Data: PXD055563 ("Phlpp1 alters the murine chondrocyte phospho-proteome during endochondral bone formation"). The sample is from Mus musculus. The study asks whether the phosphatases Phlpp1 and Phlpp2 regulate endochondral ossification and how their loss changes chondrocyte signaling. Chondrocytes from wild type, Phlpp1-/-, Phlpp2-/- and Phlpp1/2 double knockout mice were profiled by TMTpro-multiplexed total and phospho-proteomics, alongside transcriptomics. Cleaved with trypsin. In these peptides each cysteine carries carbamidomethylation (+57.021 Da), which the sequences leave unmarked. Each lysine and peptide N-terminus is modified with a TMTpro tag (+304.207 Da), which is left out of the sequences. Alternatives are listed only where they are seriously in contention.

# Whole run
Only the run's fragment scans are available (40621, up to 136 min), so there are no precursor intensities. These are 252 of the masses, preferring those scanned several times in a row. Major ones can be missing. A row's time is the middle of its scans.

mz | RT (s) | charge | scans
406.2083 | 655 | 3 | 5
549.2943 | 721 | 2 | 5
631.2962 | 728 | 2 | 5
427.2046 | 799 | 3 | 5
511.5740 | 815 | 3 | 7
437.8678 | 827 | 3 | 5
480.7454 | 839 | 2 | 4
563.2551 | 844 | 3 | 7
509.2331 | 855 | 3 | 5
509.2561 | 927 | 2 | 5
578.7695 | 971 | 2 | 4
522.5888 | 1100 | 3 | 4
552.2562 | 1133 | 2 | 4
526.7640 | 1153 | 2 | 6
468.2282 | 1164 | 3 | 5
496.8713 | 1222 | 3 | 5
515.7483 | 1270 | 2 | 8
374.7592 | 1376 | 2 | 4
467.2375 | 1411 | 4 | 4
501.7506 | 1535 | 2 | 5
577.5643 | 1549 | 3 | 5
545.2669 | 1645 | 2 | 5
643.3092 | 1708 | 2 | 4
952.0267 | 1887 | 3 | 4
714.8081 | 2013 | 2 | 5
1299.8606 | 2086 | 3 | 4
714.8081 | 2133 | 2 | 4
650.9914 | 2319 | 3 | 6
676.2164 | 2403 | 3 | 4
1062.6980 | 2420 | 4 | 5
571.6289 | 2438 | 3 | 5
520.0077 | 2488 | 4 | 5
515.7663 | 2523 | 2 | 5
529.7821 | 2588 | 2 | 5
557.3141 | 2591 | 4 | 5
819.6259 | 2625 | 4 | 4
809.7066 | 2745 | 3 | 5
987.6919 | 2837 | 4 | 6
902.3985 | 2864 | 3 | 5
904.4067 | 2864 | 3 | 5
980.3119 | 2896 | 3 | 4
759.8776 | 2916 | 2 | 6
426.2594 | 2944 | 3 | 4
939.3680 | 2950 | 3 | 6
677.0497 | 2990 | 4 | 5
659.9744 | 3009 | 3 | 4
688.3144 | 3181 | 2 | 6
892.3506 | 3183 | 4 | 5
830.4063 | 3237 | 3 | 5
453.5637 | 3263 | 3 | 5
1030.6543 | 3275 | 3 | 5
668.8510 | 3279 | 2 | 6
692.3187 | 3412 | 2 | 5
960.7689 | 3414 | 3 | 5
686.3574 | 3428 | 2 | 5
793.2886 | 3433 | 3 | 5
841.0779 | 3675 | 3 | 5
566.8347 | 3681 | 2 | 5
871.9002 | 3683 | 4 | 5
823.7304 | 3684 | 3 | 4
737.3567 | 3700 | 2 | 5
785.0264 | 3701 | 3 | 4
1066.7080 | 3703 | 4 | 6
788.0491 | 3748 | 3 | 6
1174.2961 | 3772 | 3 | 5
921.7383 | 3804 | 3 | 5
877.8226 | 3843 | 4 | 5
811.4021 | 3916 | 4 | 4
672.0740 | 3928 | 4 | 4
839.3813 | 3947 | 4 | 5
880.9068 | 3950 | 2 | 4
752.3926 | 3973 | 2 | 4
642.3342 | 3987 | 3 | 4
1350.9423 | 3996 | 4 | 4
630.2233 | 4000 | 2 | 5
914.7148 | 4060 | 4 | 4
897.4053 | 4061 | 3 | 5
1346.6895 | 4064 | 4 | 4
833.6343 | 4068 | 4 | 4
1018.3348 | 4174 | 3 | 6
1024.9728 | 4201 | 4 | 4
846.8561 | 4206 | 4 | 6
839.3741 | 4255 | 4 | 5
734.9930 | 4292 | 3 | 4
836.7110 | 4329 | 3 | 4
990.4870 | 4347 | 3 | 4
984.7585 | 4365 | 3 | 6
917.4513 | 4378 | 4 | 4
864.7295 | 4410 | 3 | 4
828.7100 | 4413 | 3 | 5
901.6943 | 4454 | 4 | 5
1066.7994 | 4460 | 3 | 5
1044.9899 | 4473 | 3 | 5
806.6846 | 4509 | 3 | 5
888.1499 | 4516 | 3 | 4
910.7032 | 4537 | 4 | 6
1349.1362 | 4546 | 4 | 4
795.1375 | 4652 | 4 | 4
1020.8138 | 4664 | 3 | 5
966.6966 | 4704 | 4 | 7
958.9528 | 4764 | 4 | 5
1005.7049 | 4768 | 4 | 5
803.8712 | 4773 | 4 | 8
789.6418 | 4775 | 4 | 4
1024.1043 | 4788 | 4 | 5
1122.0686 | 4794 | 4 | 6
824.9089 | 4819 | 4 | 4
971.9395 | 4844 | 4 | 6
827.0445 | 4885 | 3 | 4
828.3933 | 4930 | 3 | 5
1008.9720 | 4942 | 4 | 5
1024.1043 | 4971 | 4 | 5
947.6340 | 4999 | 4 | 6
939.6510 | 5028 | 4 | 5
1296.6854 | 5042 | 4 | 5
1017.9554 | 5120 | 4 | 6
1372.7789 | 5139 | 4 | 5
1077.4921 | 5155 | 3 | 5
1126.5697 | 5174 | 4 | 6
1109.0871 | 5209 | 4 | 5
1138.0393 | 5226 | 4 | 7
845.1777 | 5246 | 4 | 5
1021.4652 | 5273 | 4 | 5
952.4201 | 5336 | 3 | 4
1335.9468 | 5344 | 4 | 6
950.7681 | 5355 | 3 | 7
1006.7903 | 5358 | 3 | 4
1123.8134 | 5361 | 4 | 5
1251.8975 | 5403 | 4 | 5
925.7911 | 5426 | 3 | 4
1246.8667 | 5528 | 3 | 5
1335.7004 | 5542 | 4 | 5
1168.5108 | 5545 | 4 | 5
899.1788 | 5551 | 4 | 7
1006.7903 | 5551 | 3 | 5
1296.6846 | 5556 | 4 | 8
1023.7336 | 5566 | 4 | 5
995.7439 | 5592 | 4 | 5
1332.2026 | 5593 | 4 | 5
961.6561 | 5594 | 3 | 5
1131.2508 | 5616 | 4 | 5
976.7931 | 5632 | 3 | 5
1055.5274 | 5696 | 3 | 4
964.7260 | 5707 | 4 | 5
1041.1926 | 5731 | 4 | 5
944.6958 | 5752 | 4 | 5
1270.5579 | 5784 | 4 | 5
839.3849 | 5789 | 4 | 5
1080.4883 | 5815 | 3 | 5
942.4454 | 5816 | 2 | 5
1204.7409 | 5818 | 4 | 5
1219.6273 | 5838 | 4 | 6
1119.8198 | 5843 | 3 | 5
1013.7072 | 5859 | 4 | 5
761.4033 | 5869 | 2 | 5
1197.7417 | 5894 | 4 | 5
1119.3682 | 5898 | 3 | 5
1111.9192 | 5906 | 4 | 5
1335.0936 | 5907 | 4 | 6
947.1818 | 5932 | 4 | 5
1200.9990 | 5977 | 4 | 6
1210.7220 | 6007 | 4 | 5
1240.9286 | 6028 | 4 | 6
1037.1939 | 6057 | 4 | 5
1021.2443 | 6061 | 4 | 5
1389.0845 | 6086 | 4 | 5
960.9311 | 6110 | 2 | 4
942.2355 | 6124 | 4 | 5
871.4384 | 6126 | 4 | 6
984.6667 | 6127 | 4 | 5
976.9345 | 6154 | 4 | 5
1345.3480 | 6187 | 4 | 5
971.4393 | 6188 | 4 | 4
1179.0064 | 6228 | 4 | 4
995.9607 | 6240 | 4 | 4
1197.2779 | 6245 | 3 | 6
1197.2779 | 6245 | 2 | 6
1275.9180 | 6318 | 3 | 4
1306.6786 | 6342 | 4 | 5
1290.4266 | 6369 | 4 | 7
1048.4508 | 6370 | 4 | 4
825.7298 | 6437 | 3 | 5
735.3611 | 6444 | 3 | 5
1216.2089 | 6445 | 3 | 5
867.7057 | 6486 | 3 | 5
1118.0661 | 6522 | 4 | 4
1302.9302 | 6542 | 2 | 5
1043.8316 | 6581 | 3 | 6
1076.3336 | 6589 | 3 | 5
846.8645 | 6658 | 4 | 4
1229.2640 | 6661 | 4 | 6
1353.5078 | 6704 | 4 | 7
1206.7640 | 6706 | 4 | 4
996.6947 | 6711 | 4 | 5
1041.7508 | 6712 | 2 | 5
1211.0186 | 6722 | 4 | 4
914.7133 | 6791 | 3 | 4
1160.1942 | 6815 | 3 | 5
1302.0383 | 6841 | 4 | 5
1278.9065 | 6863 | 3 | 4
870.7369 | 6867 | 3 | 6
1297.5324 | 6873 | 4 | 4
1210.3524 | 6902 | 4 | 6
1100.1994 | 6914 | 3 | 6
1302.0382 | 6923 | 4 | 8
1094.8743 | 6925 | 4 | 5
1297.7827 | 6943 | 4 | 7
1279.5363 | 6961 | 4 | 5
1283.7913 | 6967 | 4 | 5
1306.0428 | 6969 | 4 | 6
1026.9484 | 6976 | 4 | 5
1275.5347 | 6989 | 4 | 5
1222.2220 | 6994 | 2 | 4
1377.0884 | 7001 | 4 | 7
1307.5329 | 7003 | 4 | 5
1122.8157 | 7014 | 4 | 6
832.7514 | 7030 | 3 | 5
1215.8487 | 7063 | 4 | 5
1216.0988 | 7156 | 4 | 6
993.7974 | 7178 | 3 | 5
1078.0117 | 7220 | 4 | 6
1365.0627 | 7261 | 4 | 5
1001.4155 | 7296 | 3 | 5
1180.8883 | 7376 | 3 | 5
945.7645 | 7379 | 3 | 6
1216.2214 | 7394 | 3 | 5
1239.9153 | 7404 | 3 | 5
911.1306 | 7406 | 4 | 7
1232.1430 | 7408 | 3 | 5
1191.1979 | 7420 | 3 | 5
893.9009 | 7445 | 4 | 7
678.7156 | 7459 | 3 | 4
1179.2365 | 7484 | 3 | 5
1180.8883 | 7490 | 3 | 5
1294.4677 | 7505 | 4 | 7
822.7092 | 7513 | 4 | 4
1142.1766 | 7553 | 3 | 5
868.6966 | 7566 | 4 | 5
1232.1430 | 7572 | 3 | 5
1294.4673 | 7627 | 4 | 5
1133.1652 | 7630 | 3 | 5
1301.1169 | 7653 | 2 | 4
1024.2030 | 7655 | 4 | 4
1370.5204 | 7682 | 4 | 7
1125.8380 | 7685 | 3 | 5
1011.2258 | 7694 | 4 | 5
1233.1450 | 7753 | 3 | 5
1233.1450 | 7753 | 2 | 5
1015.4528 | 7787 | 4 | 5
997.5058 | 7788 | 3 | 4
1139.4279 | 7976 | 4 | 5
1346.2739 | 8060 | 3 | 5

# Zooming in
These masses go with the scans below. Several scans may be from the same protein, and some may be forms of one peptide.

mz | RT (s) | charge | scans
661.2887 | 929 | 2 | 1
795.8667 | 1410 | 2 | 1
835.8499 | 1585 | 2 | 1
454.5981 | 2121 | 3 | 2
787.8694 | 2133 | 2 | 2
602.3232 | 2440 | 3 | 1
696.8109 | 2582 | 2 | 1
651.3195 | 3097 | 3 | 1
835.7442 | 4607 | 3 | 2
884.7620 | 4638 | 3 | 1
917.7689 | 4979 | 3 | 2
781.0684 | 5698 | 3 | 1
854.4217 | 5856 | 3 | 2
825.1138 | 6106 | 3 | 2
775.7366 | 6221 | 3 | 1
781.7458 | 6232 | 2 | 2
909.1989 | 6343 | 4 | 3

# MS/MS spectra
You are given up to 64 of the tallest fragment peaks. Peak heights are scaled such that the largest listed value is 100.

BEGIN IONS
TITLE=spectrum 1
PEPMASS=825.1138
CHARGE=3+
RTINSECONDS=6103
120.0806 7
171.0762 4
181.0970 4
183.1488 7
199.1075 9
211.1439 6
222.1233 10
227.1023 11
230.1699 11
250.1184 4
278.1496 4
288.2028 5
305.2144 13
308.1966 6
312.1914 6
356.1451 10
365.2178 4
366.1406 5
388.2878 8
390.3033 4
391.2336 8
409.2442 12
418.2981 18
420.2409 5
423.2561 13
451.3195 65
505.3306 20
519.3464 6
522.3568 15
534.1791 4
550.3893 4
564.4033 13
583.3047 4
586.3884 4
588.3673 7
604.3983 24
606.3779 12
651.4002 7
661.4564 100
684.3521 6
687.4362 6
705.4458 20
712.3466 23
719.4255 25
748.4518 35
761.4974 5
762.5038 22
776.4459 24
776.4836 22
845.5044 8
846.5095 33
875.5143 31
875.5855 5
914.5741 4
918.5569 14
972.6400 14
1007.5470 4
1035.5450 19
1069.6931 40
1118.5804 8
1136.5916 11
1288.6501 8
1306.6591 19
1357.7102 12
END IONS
Explained peaks: 451.3195 y1 +K | 564.4033 y2 +I | 661.4564 y3 +P | 762.5038 y4 +T | 875.5855 y5 +L | 972.6400 y6 +P | 1069.6931 y7 +P | 418.2981 b1 +L | 505.3306 b2 +S | 604.3983 b3 +V | 719.4255 b4 +N[Deamidated] | 776.4459 b5 +G | 875.5143 b6 +V | 1035.5450 b7 +C | 586.3884 b3-H2O | 1118.5804 b8-H3PO4 | 1306.6591 b10-H3PO4 | 390.3033 a1 | 748.4518 a5 | 1007.5470 a7 | 181.0970 TP-H2O internal | 183.1488 PL-CO internal | 199.1075 TP internal | 211.1439 PL internal | 308.1966 PPL internal | 312.1914 PLT internal | 409.2442 TPPL internal | 305.2144 cleaved tag
Sequences that fit: {"LSVN[Deamidated]GVCT[Phospho]STPPLTPIK": "probable"}
Source protein: ERBB receptor feedback inhibitor 1 (Errfi1, Q99JZ7)

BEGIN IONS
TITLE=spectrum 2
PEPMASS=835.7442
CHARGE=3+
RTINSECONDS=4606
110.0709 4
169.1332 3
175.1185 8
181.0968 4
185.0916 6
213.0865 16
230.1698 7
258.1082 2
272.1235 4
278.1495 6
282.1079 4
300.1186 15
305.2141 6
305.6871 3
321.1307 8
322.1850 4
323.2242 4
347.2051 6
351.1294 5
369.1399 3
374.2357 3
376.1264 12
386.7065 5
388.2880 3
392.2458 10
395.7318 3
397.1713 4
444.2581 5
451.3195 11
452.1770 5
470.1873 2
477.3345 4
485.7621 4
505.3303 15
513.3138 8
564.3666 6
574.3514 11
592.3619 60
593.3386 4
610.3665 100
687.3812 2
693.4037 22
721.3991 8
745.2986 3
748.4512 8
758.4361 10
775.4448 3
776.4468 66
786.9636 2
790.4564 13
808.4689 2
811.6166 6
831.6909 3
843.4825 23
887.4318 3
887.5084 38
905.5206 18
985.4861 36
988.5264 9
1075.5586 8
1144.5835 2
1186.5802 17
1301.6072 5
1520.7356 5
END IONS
Explained peaks: 175.1185 y1 +R | 513.3138 y4 +PQL | 610.3665 y5 +P | 305.6871 y5²⁺ | 985.4861 y8 +PPT[Phospho] | 392.2458 b1 +S | 505.3303 b2 +L | 592.3619 b3 +S | 776.4468 b5 +PS | 988.5264 b7 +PD | 1075.5586 b8 +S | 1520.7356 b13 | 593.3386 y5-NH3 | 693.4037 y6-H3PO4 | 347.2051 y6-H3PO4²⁺ | 790.4564 y7-H3PO4 | 395.7318 y7-H3PO4²⁺ | 887.5084 y8-H3PO4 | 444.2581 y8-H3PO4²⁺ | 574.3514 b3-H2O | 758.4361 b5-H2O | 1144.5835 b9-H2O | 477.3345 a2 | 564.3666 a3 | 748.4512 a5 | 185.0916 SP internal | 213.0865 PD internal | 258.1082 AAD internal | 272.1235 SPS internal | 282.1079 SPD-H2O internal | 300.1186 SPD internal | 376.1264 PPT[Phospho] internal | 397.1713 PSPD internal | 305.2141 cleaved tag
Sequences that fit: {"SLSPSPDSSTAADPPT[Phospho]PPQLR": "confident"}
Source protein: Plekha5 protein (Plekha5, Q8CIA7)

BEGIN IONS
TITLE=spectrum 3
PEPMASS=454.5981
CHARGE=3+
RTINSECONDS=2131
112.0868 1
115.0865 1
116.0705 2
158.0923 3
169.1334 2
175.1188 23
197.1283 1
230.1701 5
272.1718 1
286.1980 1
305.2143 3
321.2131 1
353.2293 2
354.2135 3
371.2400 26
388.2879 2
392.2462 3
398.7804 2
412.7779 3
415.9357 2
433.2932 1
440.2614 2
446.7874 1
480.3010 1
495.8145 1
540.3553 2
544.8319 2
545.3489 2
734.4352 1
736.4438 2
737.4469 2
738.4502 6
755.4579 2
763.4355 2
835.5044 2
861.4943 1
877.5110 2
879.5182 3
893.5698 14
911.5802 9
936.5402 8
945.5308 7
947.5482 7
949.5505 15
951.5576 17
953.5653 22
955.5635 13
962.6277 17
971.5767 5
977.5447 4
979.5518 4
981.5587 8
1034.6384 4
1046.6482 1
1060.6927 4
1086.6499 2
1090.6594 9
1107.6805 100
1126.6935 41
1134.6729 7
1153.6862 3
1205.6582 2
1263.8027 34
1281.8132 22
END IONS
Explained peaks: no ion series assigned
Sequences that fit: unknown

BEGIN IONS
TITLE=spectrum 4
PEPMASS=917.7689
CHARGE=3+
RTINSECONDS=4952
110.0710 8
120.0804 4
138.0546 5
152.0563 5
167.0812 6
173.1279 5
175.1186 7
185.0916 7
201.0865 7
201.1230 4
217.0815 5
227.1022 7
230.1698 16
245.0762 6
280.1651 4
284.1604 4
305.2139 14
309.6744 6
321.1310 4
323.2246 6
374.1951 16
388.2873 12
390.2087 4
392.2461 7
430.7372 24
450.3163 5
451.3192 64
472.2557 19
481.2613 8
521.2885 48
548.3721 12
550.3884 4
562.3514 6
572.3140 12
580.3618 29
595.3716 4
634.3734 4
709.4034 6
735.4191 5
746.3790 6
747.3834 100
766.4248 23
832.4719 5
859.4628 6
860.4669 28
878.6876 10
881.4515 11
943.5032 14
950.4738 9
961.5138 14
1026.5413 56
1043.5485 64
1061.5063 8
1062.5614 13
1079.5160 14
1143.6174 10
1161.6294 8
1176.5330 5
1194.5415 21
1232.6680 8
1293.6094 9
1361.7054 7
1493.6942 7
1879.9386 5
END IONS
Explained peaks: 451.3192 y1 +K | 580.3618 y2 +E | 709.4034 y3 +E | 766.4248 y4 +G | 392.2461 b1 +S | 521.2885 b2 +E | 747.3834 b4 +PE | 860.4669 b5 +L | 961.5138 b6 +T | 1062.5614 b7 +T | 1161.6294 b8 +V | 1232.6680 b9 +A | 1361.7054 b10 +E | 562.3514 y2-H2O | 943.5032 b6-H2O | 1143.6174 b8-H2O | 832.4719 a5 | 173.1279 TV-CO internal | 201.0865 AE internal | 201.1230 TV internal | 217.0815 DE-CO internal | 227.1022 EP internal | 245.0762 DE internal | 305.2139 cleaved tag
Sequences that fit: {"SEPELTTVAEVDES[Phospho]NGEEK": "probable"}
Source protein: Plekha5 protein (Plekha5, Q8CIA7)

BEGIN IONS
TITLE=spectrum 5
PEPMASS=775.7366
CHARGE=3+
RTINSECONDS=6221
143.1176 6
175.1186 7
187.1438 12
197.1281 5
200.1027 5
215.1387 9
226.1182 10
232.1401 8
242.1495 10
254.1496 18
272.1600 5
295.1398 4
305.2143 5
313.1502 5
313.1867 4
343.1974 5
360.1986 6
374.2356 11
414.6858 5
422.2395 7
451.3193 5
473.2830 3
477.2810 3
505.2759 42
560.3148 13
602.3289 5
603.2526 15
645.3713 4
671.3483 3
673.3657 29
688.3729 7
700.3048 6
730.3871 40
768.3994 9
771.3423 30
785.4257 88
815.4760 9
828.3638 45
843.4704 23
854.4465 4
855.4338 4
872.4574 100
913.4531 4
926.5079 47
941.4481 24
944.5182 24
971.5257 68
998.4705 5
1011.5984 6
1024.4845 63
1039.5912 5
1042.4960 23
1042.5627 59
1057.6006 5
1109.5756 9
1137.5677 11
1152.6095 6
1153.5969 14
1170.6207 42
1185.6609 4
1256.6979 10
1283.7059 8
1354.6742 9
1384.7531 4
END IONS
Explained peaks: 175.1186 y1 +R | 232.1401 y2 +G | 360.1986 y3 +Q | 473.2830 y4 +L | 560.3148 y5 +S | 688.3729 y6 +Q | 785.4257 y7 +P | 872.4574 y8 +S | 971.5257 y9 +V | 1042.5627 y10 +A | 1170.6207 y11 +Q | 1283.7059 y12 +L | 1384.7531 y13 +T | 603.2526 b2 +S[Phospho]M | 700.3048 b3 +P | 771.3423 b4 +A | 828.3638 b5 +G | 941.4481 b6 +L | 1042.4960 b7 +T | 1354.6742 b10 +LQA | 671.3483 y6-NH3 | 768.3994 y7-NH3 | 854.4465 y8-H2O | 855.4338 y8-NH3 | 1152.6095 y11-H2O | 1153.5969 y11-NH3 | 505.2759 b2-H3PO4 | 602.3289 b3-H3PO4 | 673.3657 b4-H3PO4 | 730.3871 b5-H3PO4 | 843.4704 b6-H3PO4 | 944.5182 b7-H3PO4 | 1024.4845 b7-H2O | 1057.6006 b8-H3PO4 | 1137.5677 b8-H2O | 1185.6609 b9-H3PO4 | 1256.6979 b10-H3PO4 | 913.4531 a6 | 187.1438 LT-CO internal | 197.1281 LT-H2O internal | 200.1027 QA internal | 215.1387 LT internal | 226.1182 PQ internal | 242.1495 LQ internal | 254.1496 GLT-H2O internal | 272.1600 GLT internal | 295.1398 SPQ-H2O internal | 313.1502 SPQ internal | 313.1867 LQA internal | 343.1974 TLQ internal | 305.2143 cleaved tag
Sequences that fit: {"S[Phospho]MPAGLTLQAVSPQSLQGR": "confident"}
Source protein: Plekha5 protein (Plekha5, Q8CIA7)

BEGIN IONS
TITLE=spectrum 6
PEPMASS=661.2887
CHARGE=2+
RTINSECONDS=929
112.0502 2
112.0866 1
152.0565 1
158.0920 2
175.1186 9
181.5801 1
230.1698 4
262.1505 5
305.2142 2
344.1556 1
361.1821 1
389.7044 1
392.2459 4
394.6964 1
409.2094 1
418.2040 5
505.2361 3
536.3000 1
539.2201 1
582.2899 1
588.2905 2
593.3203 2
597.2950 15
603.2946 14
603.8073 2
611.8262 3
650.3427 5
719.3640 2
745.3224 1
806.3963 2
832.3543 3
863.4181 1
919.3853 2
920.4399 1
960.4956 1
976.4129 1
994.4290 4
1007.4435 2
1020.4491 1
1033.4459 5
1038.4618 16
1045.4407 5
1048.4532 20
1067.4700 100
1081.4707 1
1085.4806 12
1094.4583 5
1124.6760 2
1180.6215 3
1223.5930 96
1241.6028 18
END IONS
Explained peaks: 175.1186 y1 +R | 361.1821 y3 +GE | 418.2040 y4 +G | 505.2361 y5 +S | 392.2459 b1 +S | 536.3000 b3 +SG | 593.3203 b4 +G | 650.3427 b5 +G | 158.0920 y1-NH3 | 344.1556 y3-NH3 | 745.3224 y9-H3PO4 | 832.3543 y10-H3PO4 | 719.3640 b6-H3PO4 | 806.3963 b7-H3PO4 | 863.4181 b8-H3PO4 | 920.4399 b9-H3PO4 | 112.0866 immonium R-NH3 | 305.2142 cleaved tag
Sequences that fit: {"SSGGGS[Phospho]SGGER": "probable"}
Source protein: U4/U6.U5 tri-snRNP-associated protein 1 (Sart1, Q9Z315)

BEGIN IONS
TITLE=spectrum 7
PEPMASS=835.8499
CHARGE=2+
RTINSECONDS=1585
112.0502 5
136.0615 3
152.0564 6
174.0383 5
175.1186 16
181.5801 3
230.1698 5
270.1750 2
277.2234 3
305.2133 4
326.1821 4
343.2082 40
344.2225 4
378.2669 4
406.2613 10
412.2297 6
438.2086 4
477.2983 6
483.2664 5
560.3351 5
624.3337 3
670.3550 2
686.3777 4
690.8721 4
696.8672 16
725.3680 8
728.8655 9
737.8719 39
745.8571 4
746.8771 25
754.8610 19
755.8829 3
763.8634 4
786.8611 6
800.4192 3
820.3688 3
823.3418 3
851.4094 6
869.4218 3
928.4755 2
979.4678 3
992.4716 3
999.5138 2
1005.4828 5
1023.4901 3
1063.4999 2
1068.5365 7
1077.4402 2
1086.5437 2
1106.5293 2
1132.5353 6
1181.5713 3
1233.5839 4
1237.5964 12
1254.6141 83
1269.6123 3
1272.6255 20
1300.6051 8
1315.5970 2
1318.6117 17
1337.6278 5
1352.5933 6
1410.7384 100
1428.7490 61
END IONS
Explained peaks: 175.1186 y1 +R | 343.2082 y3 +PA | 823.3418 y7 | 406.2613 b1 +T | 477.2983 b2 +A | 624.3337 b3 +M[Oxidation] | 326.1821 y3-NH3 | 412.2297 y4-H3PO4 | 483.2664 y5-H3PO4 | 725.3680 y7-H3PO4 | 560.3351 b3-CH4SO | 992.4716 b7-H3PO4 | 378.2669 a1 | 786.8611 precursor-H3PO4²⁺ | 305.2133 cleaved tag
Sequences that fit: {"TAM[Oxidation]GS[Phospho]NQAS[Phospho]PAR": "confident"}
Source protein: Protein Niban 1 (Niban1, Q3UW53)

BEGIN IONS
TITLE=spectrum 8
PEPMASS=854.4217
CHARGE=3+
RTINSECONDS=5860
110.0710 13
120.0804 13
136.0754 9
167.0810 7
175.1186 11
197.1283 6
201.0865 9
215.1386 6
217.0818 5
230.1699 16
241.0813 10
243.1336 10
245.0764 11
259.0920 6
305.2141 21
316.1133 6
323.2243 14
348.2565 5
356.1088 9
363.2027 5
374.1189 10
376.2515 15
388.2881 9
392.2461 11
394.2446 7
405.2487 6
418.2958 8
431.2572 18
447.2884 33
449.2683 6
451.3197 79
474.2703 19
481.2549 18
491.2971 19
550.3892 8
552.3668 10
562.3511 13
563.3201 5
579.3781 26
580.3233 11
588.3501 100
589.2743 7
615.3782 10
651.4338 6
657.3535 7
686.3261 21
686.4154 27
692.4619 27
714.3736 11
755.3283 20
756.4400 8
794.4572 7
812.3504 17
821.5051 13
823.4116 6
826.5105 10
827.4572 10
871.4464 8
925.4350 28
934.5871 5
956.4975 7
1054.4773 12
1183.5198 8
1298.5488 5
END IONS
Explained peaks: 451.3197 y1 +K | 579.3781 y2 +Q | 692.4619 y3 +L | 821.5051 y4 +E | 934.5871 y5 +L | 755.3283 b4 | 812.3504 b5 +G | 925.4350 b6 +L | 1054.4773 b7 +E | 1183.5198 b8 +E | 1298.5488 b9 +D | 562.3511 y2-NH3 | 431.2572 b2-H3PO4 | 657.3535 b4-H3PO4 | 714.3736 b5-H3PO4 | 827.4572 b6-H3PO4 | 956.4975 b7-H3PO4 | 316.1133 DEA internal | 356.1088 EED-H2O internal | 374.1189 EED internal | 305.2141 cleaved tag
Sequences that fit: {"GS[Phospho]PEGLEEDEAELELQK": "confident"}
Source protein: U4/U6.U5 tri-snRNP-associated protein 1 (Sart1, Q9Z315)

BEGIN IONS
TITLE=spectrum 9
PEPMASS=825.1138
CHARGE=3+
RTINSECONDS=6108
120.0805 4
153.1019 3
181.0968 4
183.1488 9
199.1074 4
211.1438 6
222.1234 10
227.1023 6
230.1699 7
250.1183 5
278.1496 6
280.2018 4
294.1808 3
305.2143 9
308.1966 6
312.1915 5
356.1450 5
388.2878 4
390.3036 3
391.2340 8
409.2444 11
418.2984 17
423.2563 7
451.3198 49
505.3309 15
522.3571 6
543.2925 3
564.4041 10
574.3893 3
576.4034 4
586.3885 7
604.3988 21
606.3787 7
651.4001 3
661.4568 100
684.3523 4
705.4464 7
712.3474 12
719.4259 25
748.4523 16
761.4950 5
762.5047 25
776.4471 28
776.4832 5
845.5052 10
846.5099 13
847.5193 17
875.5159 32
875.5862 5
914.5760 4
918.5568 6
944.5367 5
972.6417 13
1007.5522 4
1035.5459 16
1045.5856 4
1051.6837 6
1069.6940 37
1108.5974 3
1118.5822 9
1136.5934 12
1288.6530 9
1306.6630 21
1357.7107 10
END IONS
Same precursor as scan 1 and at about the same time. Recurring here: scan 1's b7, y1, y2, y3, y4, y5, y6 and y7.
Explained peaks: 451.3198 y1 +K | 564.4041 y2 +I | 661.4568 y3 +P | 762.5047 y4 +T | 875.5862 y5 +L | 972.6417 y6 +P | 1069.6940 y7 +P | 418.2984 b1 +L | 505.3309 b2 +S | 604.3988 b3 +V | 719.4259 b4 +N[Deamidated] | 776.4471 b5 +G | 875.5159 b6 +V | 1035.5459 b7 +C | 1051.6837 y7-H2O | 586.3885 b3-H2O | 1118.5822 b8-H3PO4 | 1306.6630 b10-H3PO4 | 390.3036 a1 | 576.4034 a3 | 748.4523 a5 | 847.5193 a6 | 1007.5522 a7 | 181.0968 TP-H2O internal | 183.1488 PL-CO internal | 199.1074 TP internal | 211.1438 PL internal | 294.1808 PLT-H2O internal | 308.1966 PPL internal | 312.1915 PLT internal | 409.2444 TPPL internal | 305.2143 cleaved tag
Sequences that fit: {"LSVN[Deamidated]GVCT[Phospho]STPPLTPIK": "probable"}
Source protein: ERBB receptor feedback inhibitor 1 (Errfi1, Q99JZ7)

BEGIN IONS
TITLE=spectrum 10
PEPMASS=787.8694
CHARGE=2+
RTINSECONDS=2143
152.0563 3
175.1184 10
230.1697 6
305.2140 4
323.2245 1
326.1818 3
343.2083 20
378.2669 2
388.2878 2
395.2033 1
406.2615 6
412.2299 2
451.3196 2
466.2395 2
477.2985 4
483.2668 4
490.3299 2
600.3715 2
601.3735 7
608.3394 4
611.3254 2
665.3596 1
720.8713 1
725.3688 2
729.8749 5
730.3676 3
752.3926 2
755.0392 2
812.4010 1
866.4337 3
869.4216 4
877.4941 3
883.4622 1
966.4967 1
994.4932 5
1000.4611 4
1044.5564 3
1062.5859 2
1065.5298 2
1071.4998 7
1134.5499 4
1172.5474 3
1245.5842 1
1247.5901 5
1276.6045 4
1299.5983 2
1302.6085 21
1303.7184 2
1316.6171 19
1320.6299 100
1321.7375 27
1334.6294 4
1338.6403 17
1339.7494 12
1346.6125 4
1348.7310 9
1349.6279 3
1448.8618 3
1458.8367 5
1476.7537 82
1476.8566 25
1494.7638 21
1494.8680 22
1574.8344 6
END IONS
Compared with scan 7, the neutral mass is about 95.96 Da lighter. The peaks in common include scan 7's b1, b2, y1 and y3.
Explained peaks: 175.1184 y1 +R | 343.2083 y3 +PA | 406.2615 b1 +T | 477.2985 b2 +A | 608.3394 b3 +M | 665.3596 b4 +G | 752.3926 b5 +S | 866.4337 b6 +N | 994.4932 b7 +Q | 1065.5298 b8 +A | 326.1818 y3-NH3 | 412.2299 y4-H3PO4 | 483.2668 y5-H3PO4 | 611.3254 y6-H3PO4 | 725.3688 y7-H3PO4 | 812.4010 y8-H3PO4 | 869.4216 y9-H3PO4 | 1000.4611 y10-H3PO4 | 1071.4998 y11-H3PO4 | 1134.5499 b9-H3PO4 | 378.2669 a1 | 966.4967 a7 | 305.2140 cleaved tag
Sequences that fit: {"TAMGSNQAS[Phospho]PAR": "confident"}
Source protein: Protein Niban 1 (Niban1, Q3UW53)

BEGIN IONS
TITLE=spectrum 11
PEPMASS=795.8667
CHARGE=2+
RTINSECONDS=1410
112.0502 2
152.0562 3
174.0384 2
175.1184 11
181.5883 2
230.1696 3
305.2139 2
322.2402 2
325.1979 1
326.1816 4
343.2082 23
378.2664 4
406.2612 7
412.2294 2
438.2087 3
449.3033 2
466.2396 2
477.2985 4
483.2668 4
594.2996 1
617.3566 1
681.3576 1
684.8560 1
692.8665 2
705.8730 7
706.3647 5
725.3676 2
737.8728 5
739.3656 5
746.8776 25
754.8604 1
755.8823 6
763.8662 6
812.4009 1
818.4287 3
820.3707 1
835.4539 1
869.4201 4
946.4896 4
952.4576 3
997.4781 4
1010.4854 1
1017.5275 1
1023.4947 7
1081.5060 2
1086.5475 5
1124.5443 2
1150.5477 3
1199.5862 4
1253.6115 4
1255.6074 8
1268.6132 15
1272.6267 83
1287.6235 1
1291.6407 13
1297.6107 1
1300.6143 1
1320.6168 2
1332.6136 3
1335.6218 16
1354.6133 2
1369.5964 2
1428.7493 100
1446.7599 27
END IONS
Against scan 7, the neutral mass is about 79.97 Da lighter. Shared peaks include scan 7's b1, b2, y1 and y3.
Explained peaks: 175.1184 y1 +R | 343.2082 y3 +PA | 406.2612 b1 +T | 477.2985 b2 +A | 681.3576 b4 +M[Oxidation]G | 1010.4854 b7 +SNQ | 325.1979 y3-H2O | 326.1816 y3-NH3 | 412.2294 y4-H3PO4 | 483.2668 y5-H3PO4 | 725.3676 y7-H3PO4 | 812.4009 y8-H3PO4 | 869.4201 y9-H3PO4 | 617.3566 b4-CH4SO | 818.4287 b6-CH4SO | 946.4896 b7-CH4SO | 1017.5275 b8-CH4SO | 1150.5477 b9-H3PO4 | 378.2664 a1 | 449.3033 a2 | 746.8776 precursor-H3PO4²⁺ | 763.8662 precursor-CH4SO²⁺ | 305.2139 cleaved tag
Sequences that fit: {"TAM[Oxidation]GSNQAS[Phospho]PAR": "confident"}
Source protein: Protein Niban 1 (Niban1, Q3UW53)

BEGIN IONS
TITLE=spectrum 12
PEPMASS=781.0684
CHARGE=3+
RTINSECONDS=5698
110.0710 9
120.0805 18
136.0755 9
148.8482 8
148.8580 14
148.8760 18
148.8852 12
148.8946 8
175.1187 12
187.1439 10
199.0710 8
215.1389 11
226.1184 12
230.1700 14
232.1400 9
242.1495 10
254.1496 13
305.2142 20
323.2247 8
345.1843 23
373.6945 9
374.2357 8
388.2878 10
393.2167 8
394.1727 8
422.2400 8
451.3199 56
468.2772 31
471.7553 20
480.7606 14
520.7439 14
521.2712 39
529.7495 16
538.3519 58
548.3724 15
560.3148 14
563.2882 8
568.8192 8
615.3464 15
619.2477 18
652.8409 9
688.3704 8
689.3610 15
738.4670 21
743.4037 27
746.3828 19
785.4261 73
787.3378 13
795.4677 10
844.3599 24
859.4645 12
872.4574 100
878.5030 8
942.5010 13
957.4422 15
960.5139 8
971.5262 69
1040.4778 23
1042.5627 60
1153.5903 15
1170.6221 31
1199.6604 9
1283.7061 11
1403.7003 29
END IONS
Against scan 5, this peptide measures about 16.00 Da heavier. Shared peaks include scan 5's y5, y6, y7, y8, y9, y10, y11 and y12. Shifted by that mass: that scan's b2 to 619.2477, b4 to 787.3378, b5 to 844.3599, b6 to 957.4422.
Explained peaks: 175.1187 y1 +R | 232.1400 y2 +G | 560.3148 y5 +SLQ | 688.3704 y6 +Q | 785.4261 y7 +P | 393.2167 y7²⁺ | 872.4574 y8 +S | 971.5262 y9 +V | 1042.5627 y10 +A | 1170.6221 y11 +Q | 1283.7061 y12 +L | 619.2477 b2 +S[Phospho]M[Oxidation] | 787.3378 b4 +PA | 844.3599 b5 +G | 957.4422 b6 +L | 1153.5903 y11-NH3 | 521.2712 b2-H3PO4 | 689.3610 b4-H3PO4 | 746.3828 b5-H3PO4 | 859.4645 b6-H3PO4 | 960.5139 b7-H3PO4 | 1040.4778 b7-H2O | 187.1439 LT-CO internal | 215.1389 LT internal | 226.1184 PQ internal | 242.1495 LQ internal | 305.2142 cleaved tag
Sequences that fit: {"S[Phospho]M[Oxidation]PAGLTLQAVSPQSLQGR": "confident"}
Source protein: Plekha5 protein (Plekha5, Q8CIA7)

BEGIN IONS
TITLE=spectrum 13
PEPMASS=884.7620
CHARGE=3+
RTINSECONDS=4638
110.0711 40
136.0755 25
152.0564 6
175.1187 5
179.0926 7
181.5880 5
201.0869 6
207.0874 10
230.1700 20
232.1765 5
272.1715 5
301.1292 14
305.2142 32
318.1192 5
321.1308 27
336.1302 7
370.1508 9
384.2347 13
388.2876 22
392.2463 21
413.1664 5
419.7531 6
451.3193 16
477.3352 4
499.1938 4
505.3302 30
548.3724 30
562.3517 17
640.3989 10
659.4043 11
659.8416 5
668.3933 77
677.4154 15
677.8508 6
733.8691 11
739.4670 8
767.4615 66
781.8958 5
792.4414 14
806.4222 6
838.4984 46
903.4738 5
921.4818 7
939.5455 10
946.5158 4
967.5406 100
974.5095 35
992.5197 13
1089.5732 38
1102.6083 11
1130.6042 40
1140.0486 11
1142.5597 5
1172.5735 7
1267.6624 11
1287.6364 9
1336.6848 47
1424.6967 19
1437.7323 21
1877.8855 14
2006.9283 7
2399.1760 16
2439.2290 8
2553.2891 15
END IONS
Explained peaks: 548.3724 y2 +KP | 677.4154 y3 +E | 792.4414 y4 +D | 921.4818 y5 +E | 992.5197 y6 +A | 1089.5732 y7 +P | 392.2463 b1 +S | 505.3302 b2 +L | 668.3933 b3 +Y | 767.4615 b4 +V | 838.4984 b5 +A | 967.5406 b6 +E | 1130.6042 b7 +Y | 1267.6624 b8 +H | 659.4043 y3-H2O | 903.4738 y5-H2O | 974.5095 y6-H2O | 1287.6364 y9-H3PO4 | 1424.6967 y10-H3PO4 | 1336.6848 b9-H3PO4 | 781.8958 b11-H3PO4²⁺ | 1877.8855 b14-H3PO4 | 2006.9283 b15-H3PO4 | 2439.2290 b16-H3PO4 | 477.3352 a2 | 640.3989 a3 | 739.4670 a4 | 939.5455 a6 | 1102.6083 a7 | 201.0869 AE internal | 301.1292 YH internal | 413.1664 PAED internal | 562.3517 EK internal | 806.4222 EDEK internal | 110.0711 immonium H | 136.0755 immonium Y | 305.2142 cleaved tag
Sequences that fit: {"SLYVAEYHS[Phospho]EPAEDEKP": "confident"}
Source protein: Probable ATP-dependent RNA helicase DDX6 (Ddx6, P54823)

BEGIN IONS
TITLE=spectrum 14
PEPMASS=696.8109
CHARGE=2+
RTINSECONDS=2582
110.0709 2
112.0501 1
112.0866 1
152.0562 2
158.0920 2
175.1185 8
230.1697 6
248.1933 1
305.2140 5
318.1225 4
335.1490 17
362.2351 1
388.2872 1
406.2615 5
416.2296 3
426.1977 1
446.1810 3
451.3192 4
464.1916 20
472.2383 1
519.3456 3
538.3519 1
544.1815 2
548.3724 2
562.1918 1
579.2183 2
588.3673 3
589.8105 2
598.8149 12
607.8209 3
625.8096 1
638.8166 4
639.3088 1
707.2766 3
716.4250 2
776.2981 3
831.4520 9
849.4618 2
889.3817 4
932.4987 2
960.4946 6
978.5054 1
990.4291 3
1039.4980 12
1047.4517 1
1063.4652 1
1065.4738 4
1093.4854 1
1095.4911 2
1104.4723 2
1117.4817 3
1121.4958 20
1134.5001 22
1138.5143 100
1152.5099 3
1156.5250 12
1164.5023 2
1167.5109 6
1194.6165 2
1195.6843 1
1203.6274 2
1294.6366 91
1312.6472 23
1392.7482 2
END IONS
Explained peaks: 175.1185 y1 +R | 335.1490 y2 +C | 464.1916 y3 +E | 579.2183 y4 +D | 707.2766 y5 +Q | 406.2615 b1 +T | 519.3456 b2 +L | 158.0920 y1-NH3 | 318.1225 y2-NH3 | 446.1810 y3-H2O | 562.1918 y4-NH3 | 776.2981 y6-H3PO4 | 889.3817 y7-H3PO4 | 588.3673 b3-H3PO4 | 716.4250 b4-H3PO4 | 831.4520 b5-H3PO4 | 960.4946 b6-H3PO4 | 112.0866 immonium R-NH3 | 305.2140 cleaved tag
Sequences that fit: {"TLS[Phospho]QDECR": "confident"}
Source protein: Plekha5 protein (Plekha5, Q8CIA7)

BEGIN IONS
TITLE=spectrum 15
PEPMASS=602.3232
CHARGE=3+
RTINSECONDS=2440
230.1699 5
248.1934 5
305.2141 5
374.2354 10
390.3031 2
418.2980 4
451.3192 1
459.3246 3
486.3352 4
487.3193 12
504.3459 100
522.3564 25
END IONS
Explained peaks: no ion series assigned
Sequences that fit: no confident match

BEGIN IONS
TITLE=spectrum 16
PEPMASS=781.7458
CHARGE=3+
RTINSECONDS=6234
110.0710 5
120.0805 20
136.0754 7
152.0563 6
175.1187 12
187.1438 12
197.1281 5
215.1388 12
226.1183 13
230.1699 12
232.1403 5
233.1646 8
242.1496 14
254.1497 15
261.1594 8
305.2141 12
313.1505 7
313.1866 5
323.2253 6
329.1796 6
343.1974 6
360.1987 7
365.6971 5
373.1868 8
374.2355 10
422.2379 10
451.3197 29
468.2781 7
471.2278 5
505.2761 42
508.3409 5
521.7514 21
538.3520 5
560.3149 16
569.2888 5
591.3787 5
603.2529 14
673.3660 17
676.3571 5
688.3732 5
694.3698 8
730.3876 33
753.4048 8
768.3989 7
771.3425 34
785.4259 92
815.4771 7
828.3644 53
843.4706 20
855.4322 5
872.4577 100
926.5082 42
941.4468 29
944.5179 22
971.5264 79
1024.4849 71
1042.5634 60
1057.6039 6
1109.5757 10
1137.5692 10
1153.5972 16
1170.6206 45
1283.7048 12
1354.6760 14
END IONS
Explained peaks: 175.1187 y1 +R | 232.1403 y2 +G | 360.1987 y3 +Q | 560.3149 y5 +SL | 688.3732 y6 +Q | 785.4259 y7 +P | 872.4577 y8 +S | 971.5264 y9 +V | 1042.5634 y10 +A | 1170.6206 y11 +Q | 1283.7048 y12 +L | 768.3989 y7-NH3 | 855.4322 y8-NH3 | 1153.5972 y11-NH3 | 187.1438 LT-CO internal | 197.1281 LT-H2O internal | 215.1388 LT internal | 226.1183 PQ internal | 242.1496 LQ internal | 313.1505 SPQ internal | 313.1866 LQA internal | 329.1796 QSL internal | 343.1974 TLQ internal | 305.2141 cleaved tag
Sequences that fit: {"S[Phospho]M[Oxidation]PAGLTLQAVSPQSLQGR with an M+2 precursor": "likely", "SMP[Oxidation]AGLT[Phospho]LQAVSPQSLQGR with an M+2 precursor": "unlikely", "SM[Oxidation]PAGLT[Phospho]LQAVSPQSLQGR with an M+2 precursor": "unlikely"}
Source protein: Plekha5 protein (Plekha5, Q8CIA7)

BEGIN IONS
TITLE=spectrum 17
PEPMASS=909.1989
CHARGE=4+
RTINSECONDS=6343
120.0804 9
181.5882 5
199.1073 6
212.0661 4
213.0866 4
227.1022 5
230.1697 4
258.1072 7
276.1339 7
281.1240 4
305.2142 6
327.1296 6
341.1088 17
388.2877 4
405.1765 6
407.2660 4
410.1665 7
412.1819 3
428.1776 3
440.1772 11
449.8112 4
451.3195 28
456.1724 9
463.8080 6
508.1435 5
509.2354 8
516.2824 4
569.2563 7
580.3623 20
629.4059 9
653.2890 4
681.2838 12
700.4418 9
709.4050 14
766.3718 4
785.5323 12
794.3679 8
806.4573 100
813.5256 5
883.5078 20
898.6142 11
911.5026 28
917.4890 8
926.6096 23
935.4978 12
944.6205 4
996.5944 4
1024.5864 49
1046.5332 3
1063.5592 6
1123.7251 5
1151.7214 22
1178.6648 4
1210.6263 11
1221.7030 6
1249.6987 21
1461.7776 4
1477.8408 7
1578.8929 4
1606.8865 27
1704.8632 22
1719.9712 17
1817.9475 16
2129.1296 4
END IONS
Explained peaks: 451.3195 y1 +K | 580.3623 y2 +E | 709.4050 y3 +E | 806.4573 y4 +P | 935.4978 y5 +E | 1063.5592 y6 +Q | 1210.6263 y7 +F | 911.5026 b5 | 1024.5864 b6 +L | 1178.6648 b8 +PG | 1249.6987 b9 +A | 1461.7776 b11 +PD | 1704.8632 b13 +NE | 1817.9475 b14 +L | 917.4890 y5-H2O | 1046.5332 y6-NH3 | 629.4059 b3-H3PO4 | 700.4418 b4-H3PO4 | 813.5256 b5-H3PO4 | 407.2660 b5-H3PO4²⁺ | 926.6096 b6-H3PO4 | 463.8080 b6-H3PO4²⁺ | 1151.7214 b9-H3PO4 | 1477.8408 b12-H3PO4 | 1606.8865 b13-H3PO4 | 1719.9712 b14-H3PO4 | 883.5078 a5 | 996.5944 a6 | 1221.7030 a9 | 199.1073 EP-CO internal | 213.0866 PD internal | 227.1022 EP internal | 258.1072 QE internal | 276.1339 FQ internal | 327.1296 PDN internal | 405.1765 FQE internal | 456.1724 PDNE internal | 508.1435 PS[Phospho]NE internal | 569.2563 PDNEL internal | 120.0804 immonium F | 305.2142 cleaved tag
Sequences that fit: {"RVS[Phospho]AILPGAPDNELPS[Phospho]NEVFQEPEEK": "confident"}
Source protein: Protein Niban 1 (Niban1, Q3UW53)

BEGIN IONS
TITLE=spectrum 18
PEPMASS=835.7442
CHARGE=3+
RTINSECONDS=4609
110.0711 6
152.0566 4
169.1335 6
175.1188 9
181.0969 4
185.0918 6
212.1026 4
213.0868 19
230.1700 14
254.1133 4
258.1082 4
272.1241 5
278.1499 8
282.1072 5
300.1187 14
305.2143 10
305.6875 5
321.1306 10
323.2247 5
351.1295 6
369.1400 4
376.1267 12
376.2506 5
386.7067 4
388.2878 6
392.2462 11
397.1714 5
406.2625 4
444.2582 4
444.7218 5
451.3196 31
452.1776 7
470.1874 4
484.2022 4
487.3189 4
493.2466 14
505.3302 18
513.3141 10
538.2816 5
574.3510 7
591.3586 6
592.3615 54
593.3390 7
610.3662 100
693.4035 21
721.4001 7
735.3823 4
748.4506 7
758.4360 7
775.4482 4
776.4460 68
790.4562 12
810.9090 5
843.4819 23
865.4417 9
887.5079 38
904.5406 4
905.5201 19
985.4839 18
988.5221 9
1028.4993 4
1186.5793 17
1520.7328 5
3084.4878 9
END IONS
The same precursor as scan 2 and at about the same time. The peaks in common include that scan's b5, b7, b13, y1, y4, y5, y5²⁺ and y8.
Explained peaks: 175.1188 y1 +R | 513.3141 y4 +PQL | 610.3662 y5 +P | 305.6875 y5²⁺ | 444.7218 y7²⁺ +PT[Phospho] | 985.4839 y8 +P | 493.2466 y8²⁺ | 392.2462 b1 +S | 505.3302 b2 +L | 592.3615 b3 +S | 776.4460 b5 +PS | 988.5221 b7 +PD | 1520.7328 b13 | 593.3390 y5-NH3 | 693.4035 y6-H3PO4 | 790.4562 y7-H3PO4 | 887.5079 y8-H3PO4 | 444.2582 y8-H3PO4²⁺ | 487.3189 b2-H2O | 574.3510 b3-H2O | 758.4360 b5-H2O | 748.4506 a5 | 185.0918 SP internal | 213.0868 PD internal | 254.1133 SPS-H2O internal | 258.1082 AAD internal | 272.1241 SPS internal | 282.1072 SPD-H2O internal | 300.1187 SPD internal | 376.1267 PPT[Phospho] internal | 397.1714 PSPD internal | 484.2022 PSPDS internal | 305.2143 cleaved tag
Sequences that fit: {"SLSPSPDSSTAADPPT[Phospho]PPQLR": "confident"}
Source protein: Plekha5 protein (Plekha5, Q8CIA7)

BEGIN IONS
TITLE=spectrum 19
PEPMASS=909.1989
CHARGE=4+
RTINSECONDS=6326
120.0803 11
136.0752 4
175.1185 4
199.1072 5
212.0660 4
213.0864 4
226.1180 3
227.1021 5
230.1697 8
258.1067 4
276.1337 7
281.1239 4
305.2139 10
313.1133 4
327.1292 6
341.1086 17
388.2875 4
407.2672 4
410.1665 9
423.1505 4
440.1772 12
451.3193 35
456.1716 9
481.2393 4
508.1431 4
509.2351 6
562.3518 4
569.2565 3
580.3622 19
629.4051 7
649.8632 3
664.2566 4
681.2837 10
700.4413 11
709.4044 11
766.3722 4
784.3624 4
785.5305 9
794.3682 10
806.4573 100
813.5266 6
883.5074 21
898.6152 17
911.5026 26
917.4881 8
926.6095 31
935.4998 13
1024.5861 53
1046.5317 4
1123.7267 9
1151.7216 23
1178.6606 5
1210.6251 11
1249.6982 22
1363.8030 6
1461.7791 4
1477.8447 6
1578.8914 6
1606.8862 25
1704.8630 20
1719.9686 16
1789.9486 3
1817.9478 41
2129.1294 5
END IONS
Same precursor as scan 17 and at about the same time. Shared peaks include scan 17's b13, b14, y1, y2, y3, y4, y5 and y7.
Explained peaks: 451.3193 y1 +K | 580.3622 y2 +E | 709.4044 y3 +E | 806.4573 y4 +P | 935.4998 y5 +E | 1210.6251 y7 +FQ | 911.5026 b5 | 1024.5861 b6 +L | 1178.6606 b8 +PG | 1249.6982 b9 +A | 1461.7791 b11 +PD | 1704.8630 b13 +NE | 1817.9478 b14 +L | 562.3518 y2-H2O | 917.4881 y5-H2O | 1046.5317 y6-NH3 | 629.4051 b3-H3PO4 | 700.4413 b4-H3PO4 | 813.5266 b5-H3PO4 | 407.2672 b5-H3PO4²⁺ | 926.6095 b6-H3PO4 | 1151.7216 b9-H3PO4 | 1363.8030 b11-H3PO4 | 1477.8447 b12-H3PO4 | 1606.8862 b13-H3PO4 | 1719.9686 b14-H3PO4 | 883.5074 a5 | 1789.9486 a14 | 199.1072 EP-CO internal | 213.0864 PD internal | 226.1180 PGA internal | 227.1021 EP internal | 258.1067 QE internal | 276.1337 FQ internal | 327.1292 PDN internal | 456.1716 PDNE internal | 508.1431 PS[Phospho]NE internal | 569.2565 PDNEL internal | 120.0803 immonium F | 305.2139 cleaved tag
Sequences that fit: {"RVS[Phospho]AILPGAPDNELPS[Phospho]NEVFQEPEEK": "confident"}
Source protein: Protein Niban 1 (Niban1, Q3UW53)

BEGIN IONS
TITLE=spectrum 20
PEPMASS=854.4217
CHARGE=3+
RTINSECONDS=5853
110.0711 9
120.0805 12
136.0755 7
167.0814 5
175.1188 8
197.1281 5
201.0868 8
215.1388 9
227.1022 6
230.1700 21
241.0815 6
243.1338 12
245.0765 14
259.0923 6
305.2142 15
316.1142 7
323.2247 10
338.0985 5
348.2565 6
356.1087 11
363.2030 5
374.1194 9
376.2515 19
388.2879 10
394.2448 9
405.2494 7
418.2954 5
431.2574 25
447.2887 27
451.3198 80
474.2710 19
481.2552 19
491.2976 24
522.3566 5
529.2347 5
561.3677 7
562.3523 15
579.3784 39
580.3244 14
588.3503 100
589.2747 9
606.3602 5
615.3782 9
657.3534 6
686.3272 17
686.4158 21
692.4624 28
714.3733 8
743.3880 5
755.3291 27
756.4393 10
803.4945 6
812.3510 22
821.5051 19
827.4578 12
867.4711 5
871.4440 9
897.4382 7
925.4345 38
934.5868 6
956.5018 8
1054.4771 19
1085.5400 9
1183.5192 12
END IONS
Same precursor as scan 8 and at about the same time. Recurring here: that scan's b6, b7, b8, y1, y2, y3, y4 and y5.
Explained peaks: 451.3198 y1 +K | 579.3784 y2 +Q | 692.4624 y3 +L | 821.5051 y4 +E | 934.5868 y5 +L | 529.2347 b2 +GS[Phospho] | 755.3291 b4 +PE | 812.3510 b5 +G | 925.4345 b6 +L | 1054.4771 b7 +E | 1183.5192 b8 +E | 561.3677 y2-H2O | 562.3523 y2-NH3 | 803.4945 y4-H2O | 431.2574 b2-H3PO4 | 657.3534 b4-H3PO4 | 714.3733 b5-H3PO4 | 827.4578 b6-H3PO4 | 956.5018 b7-H3PO4 | 1085.5400 b8-H3PO4 | 897.4382 a6 | 201.0868 EA internal | 215.1388 LE-CO internal | 227.1022 PE internal | 241.0815 EE-H2O internal | 243.1338 LE internal | 245.0765 ED internal | 259.0923 EE internal | 316.1142 DEA internal | 356.1087 EED-H2O internal | 374.1194 EED internal | 305.2142 cleaved tag
Sequences that fit: {"GS[Phospho]PEGLEEDEAELELQK": "confident"}
Source protein: U4/U6.U5 tri-snRNP-associated protein 1 (Sart1, Q9Z315)

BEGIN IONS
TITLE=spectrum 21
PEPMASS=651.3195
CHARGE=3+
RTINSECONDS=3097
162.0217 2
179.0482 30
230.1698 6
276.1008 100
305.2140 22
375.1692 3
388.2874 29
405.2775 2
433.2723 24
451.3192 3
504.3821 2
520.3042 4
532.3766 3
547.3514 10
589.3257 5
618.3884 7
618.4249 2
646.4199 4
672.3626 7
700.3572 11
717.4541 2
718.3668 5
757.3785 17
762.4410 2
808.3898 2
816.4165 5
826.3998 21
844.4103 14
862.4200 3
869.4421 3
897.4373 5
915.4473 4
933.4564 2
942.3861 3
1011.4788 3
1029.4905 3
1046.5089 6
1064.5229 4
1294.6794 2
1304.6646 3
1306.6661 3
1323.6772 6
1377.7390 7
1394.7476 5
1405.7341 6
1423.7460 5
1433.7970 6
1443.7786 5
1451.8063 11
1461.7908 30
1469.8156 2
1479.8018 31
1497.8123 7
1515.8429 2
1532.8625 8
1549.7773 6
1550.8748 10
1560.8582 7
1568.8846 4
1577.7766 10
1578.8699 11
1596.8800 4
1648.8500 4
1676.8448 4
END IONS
Explained peaks: 179.0482 y1 +C | 276.1008 y2 +P | 375.1692 y3 +V | 433.2723 b1 +Q | 520.3042 b2 +S | 1577.7766 b9 | 1676.8448 b10 +V | 589.3257 b3-H3PO4 | 718.3668 b4-H3PO4 | 862.4200 b6-H3PO4 | 942.3861 b6-H2O | 933.4564 b7-H3PO4 | 1479.8018 b9-H3PO4 | 1578.8699 b10-H3PO4 | 405.2775 a1 | 1549.7773 a9 | 1648.8500 a10 | 504.3821 KV-CO internal | 532.3766 KV internal | 547.3514 NK internal | 618.3884 ANK internal | 646.4199 NKV internal | 717.4541 ANKV internal | 305.2140 cleaved tag
Sequences that fit: {"QSS[Phospho]EGSANKVPC": "probable", "QSSEGS[Phospho]ANKVPC": "unlikely"}
Source protein: ERBB receptor feedback inhibitor 1 (Errfi1, Q99JZ7)

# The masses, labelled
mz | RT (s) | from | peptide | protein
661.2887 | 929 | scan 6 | SSGGGS[Phospho]SGGER | Sart1
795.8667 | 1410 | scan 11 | TAM[Oxidation]GSNQAS[Phospho]PAR | Niban1
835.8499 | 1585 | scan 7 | TAM[Oxidation]GS[Phospho]NQAS[Phospho]PAR | Niban1
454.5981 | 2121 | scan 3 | unlabelled | -
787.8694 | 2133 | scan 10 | TAMGSNQAS[Phospho]PAR | Niban1
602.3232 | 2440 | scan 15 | unlabelled | -
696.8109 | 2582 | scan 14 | TLS[Phospho]QDECR | Plekha5
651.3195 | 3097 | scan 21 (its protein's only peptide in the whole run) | QSS[Phospho]EGSANKVPC (site uncertain) | Errfi1 (rests on one peptide)
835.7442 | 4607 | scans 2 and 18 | SLSPSPDSSTAADPPT[Phospho]PPQLR | Plekha5
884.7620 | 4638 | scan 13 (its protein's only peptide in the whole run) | SLYVAEYHS[Phospho]EPAEDEKP | Ddx6 (rests on one peptide)
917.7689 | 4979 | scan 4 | SEPELTTVAEVDES[Phospho]NGEEK | Plekha5
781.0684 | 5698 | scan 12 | S[Phospho]M[Oxidation]PAGLTLQAVSPQSLQGR | Plekha5
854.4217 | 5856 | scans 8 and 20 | GS[Phospho]PEGLEEDEAELELQK | Sart1
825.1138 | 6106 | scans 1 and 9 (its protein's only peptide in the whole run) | LSVN[Deamidated]GVCT[Phospho]STPPLTPIK | Errfi1 (rests on one peptide)
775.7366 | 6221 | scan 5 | S[Phospho]MPAGLTLQAVSPQSLQGR | Plekha5
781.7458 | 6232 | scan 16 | S[Phospho]M[Oxidation]PAGLTLQAVSPQSLQGR with an M+2 precursor (site uncertain) | Plekha5
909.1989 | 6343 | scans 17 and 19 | RVS[Phospho]AILPGAPDNELPS[Phospho]NEVFQEPEEK | Niban1

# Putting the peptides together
- Scans 1, 9 and 21: 2 peptides of ERBB receptor feedback inhibitor 1 (Errfi1, Q99JZ7). These scans cover residues 117-133 and 366-377 of its 461 residues.
- Scans 2, 4, 5, 12, 14, 16 and 18: 4 peptides of Plekha5 protein (Plekha5, Q8CIA7). These scans cover residues 340-366, 554-572 and 825-845 of its 853 residues.
- Scans 6, 8 and 20: 2 peptides of U4/U6.U5 tri-snRNP-associated protein 1 (Sart1, Q9Z315). These scans cover residues 42-52 and 491-507 of its 806 residues.
- Scans 7, 10, 11, 17 and 19: 2 peptides of Protein Niban 1 (Niban1, Q3UW53). These scans cover residues 587-624 of its 926 residues.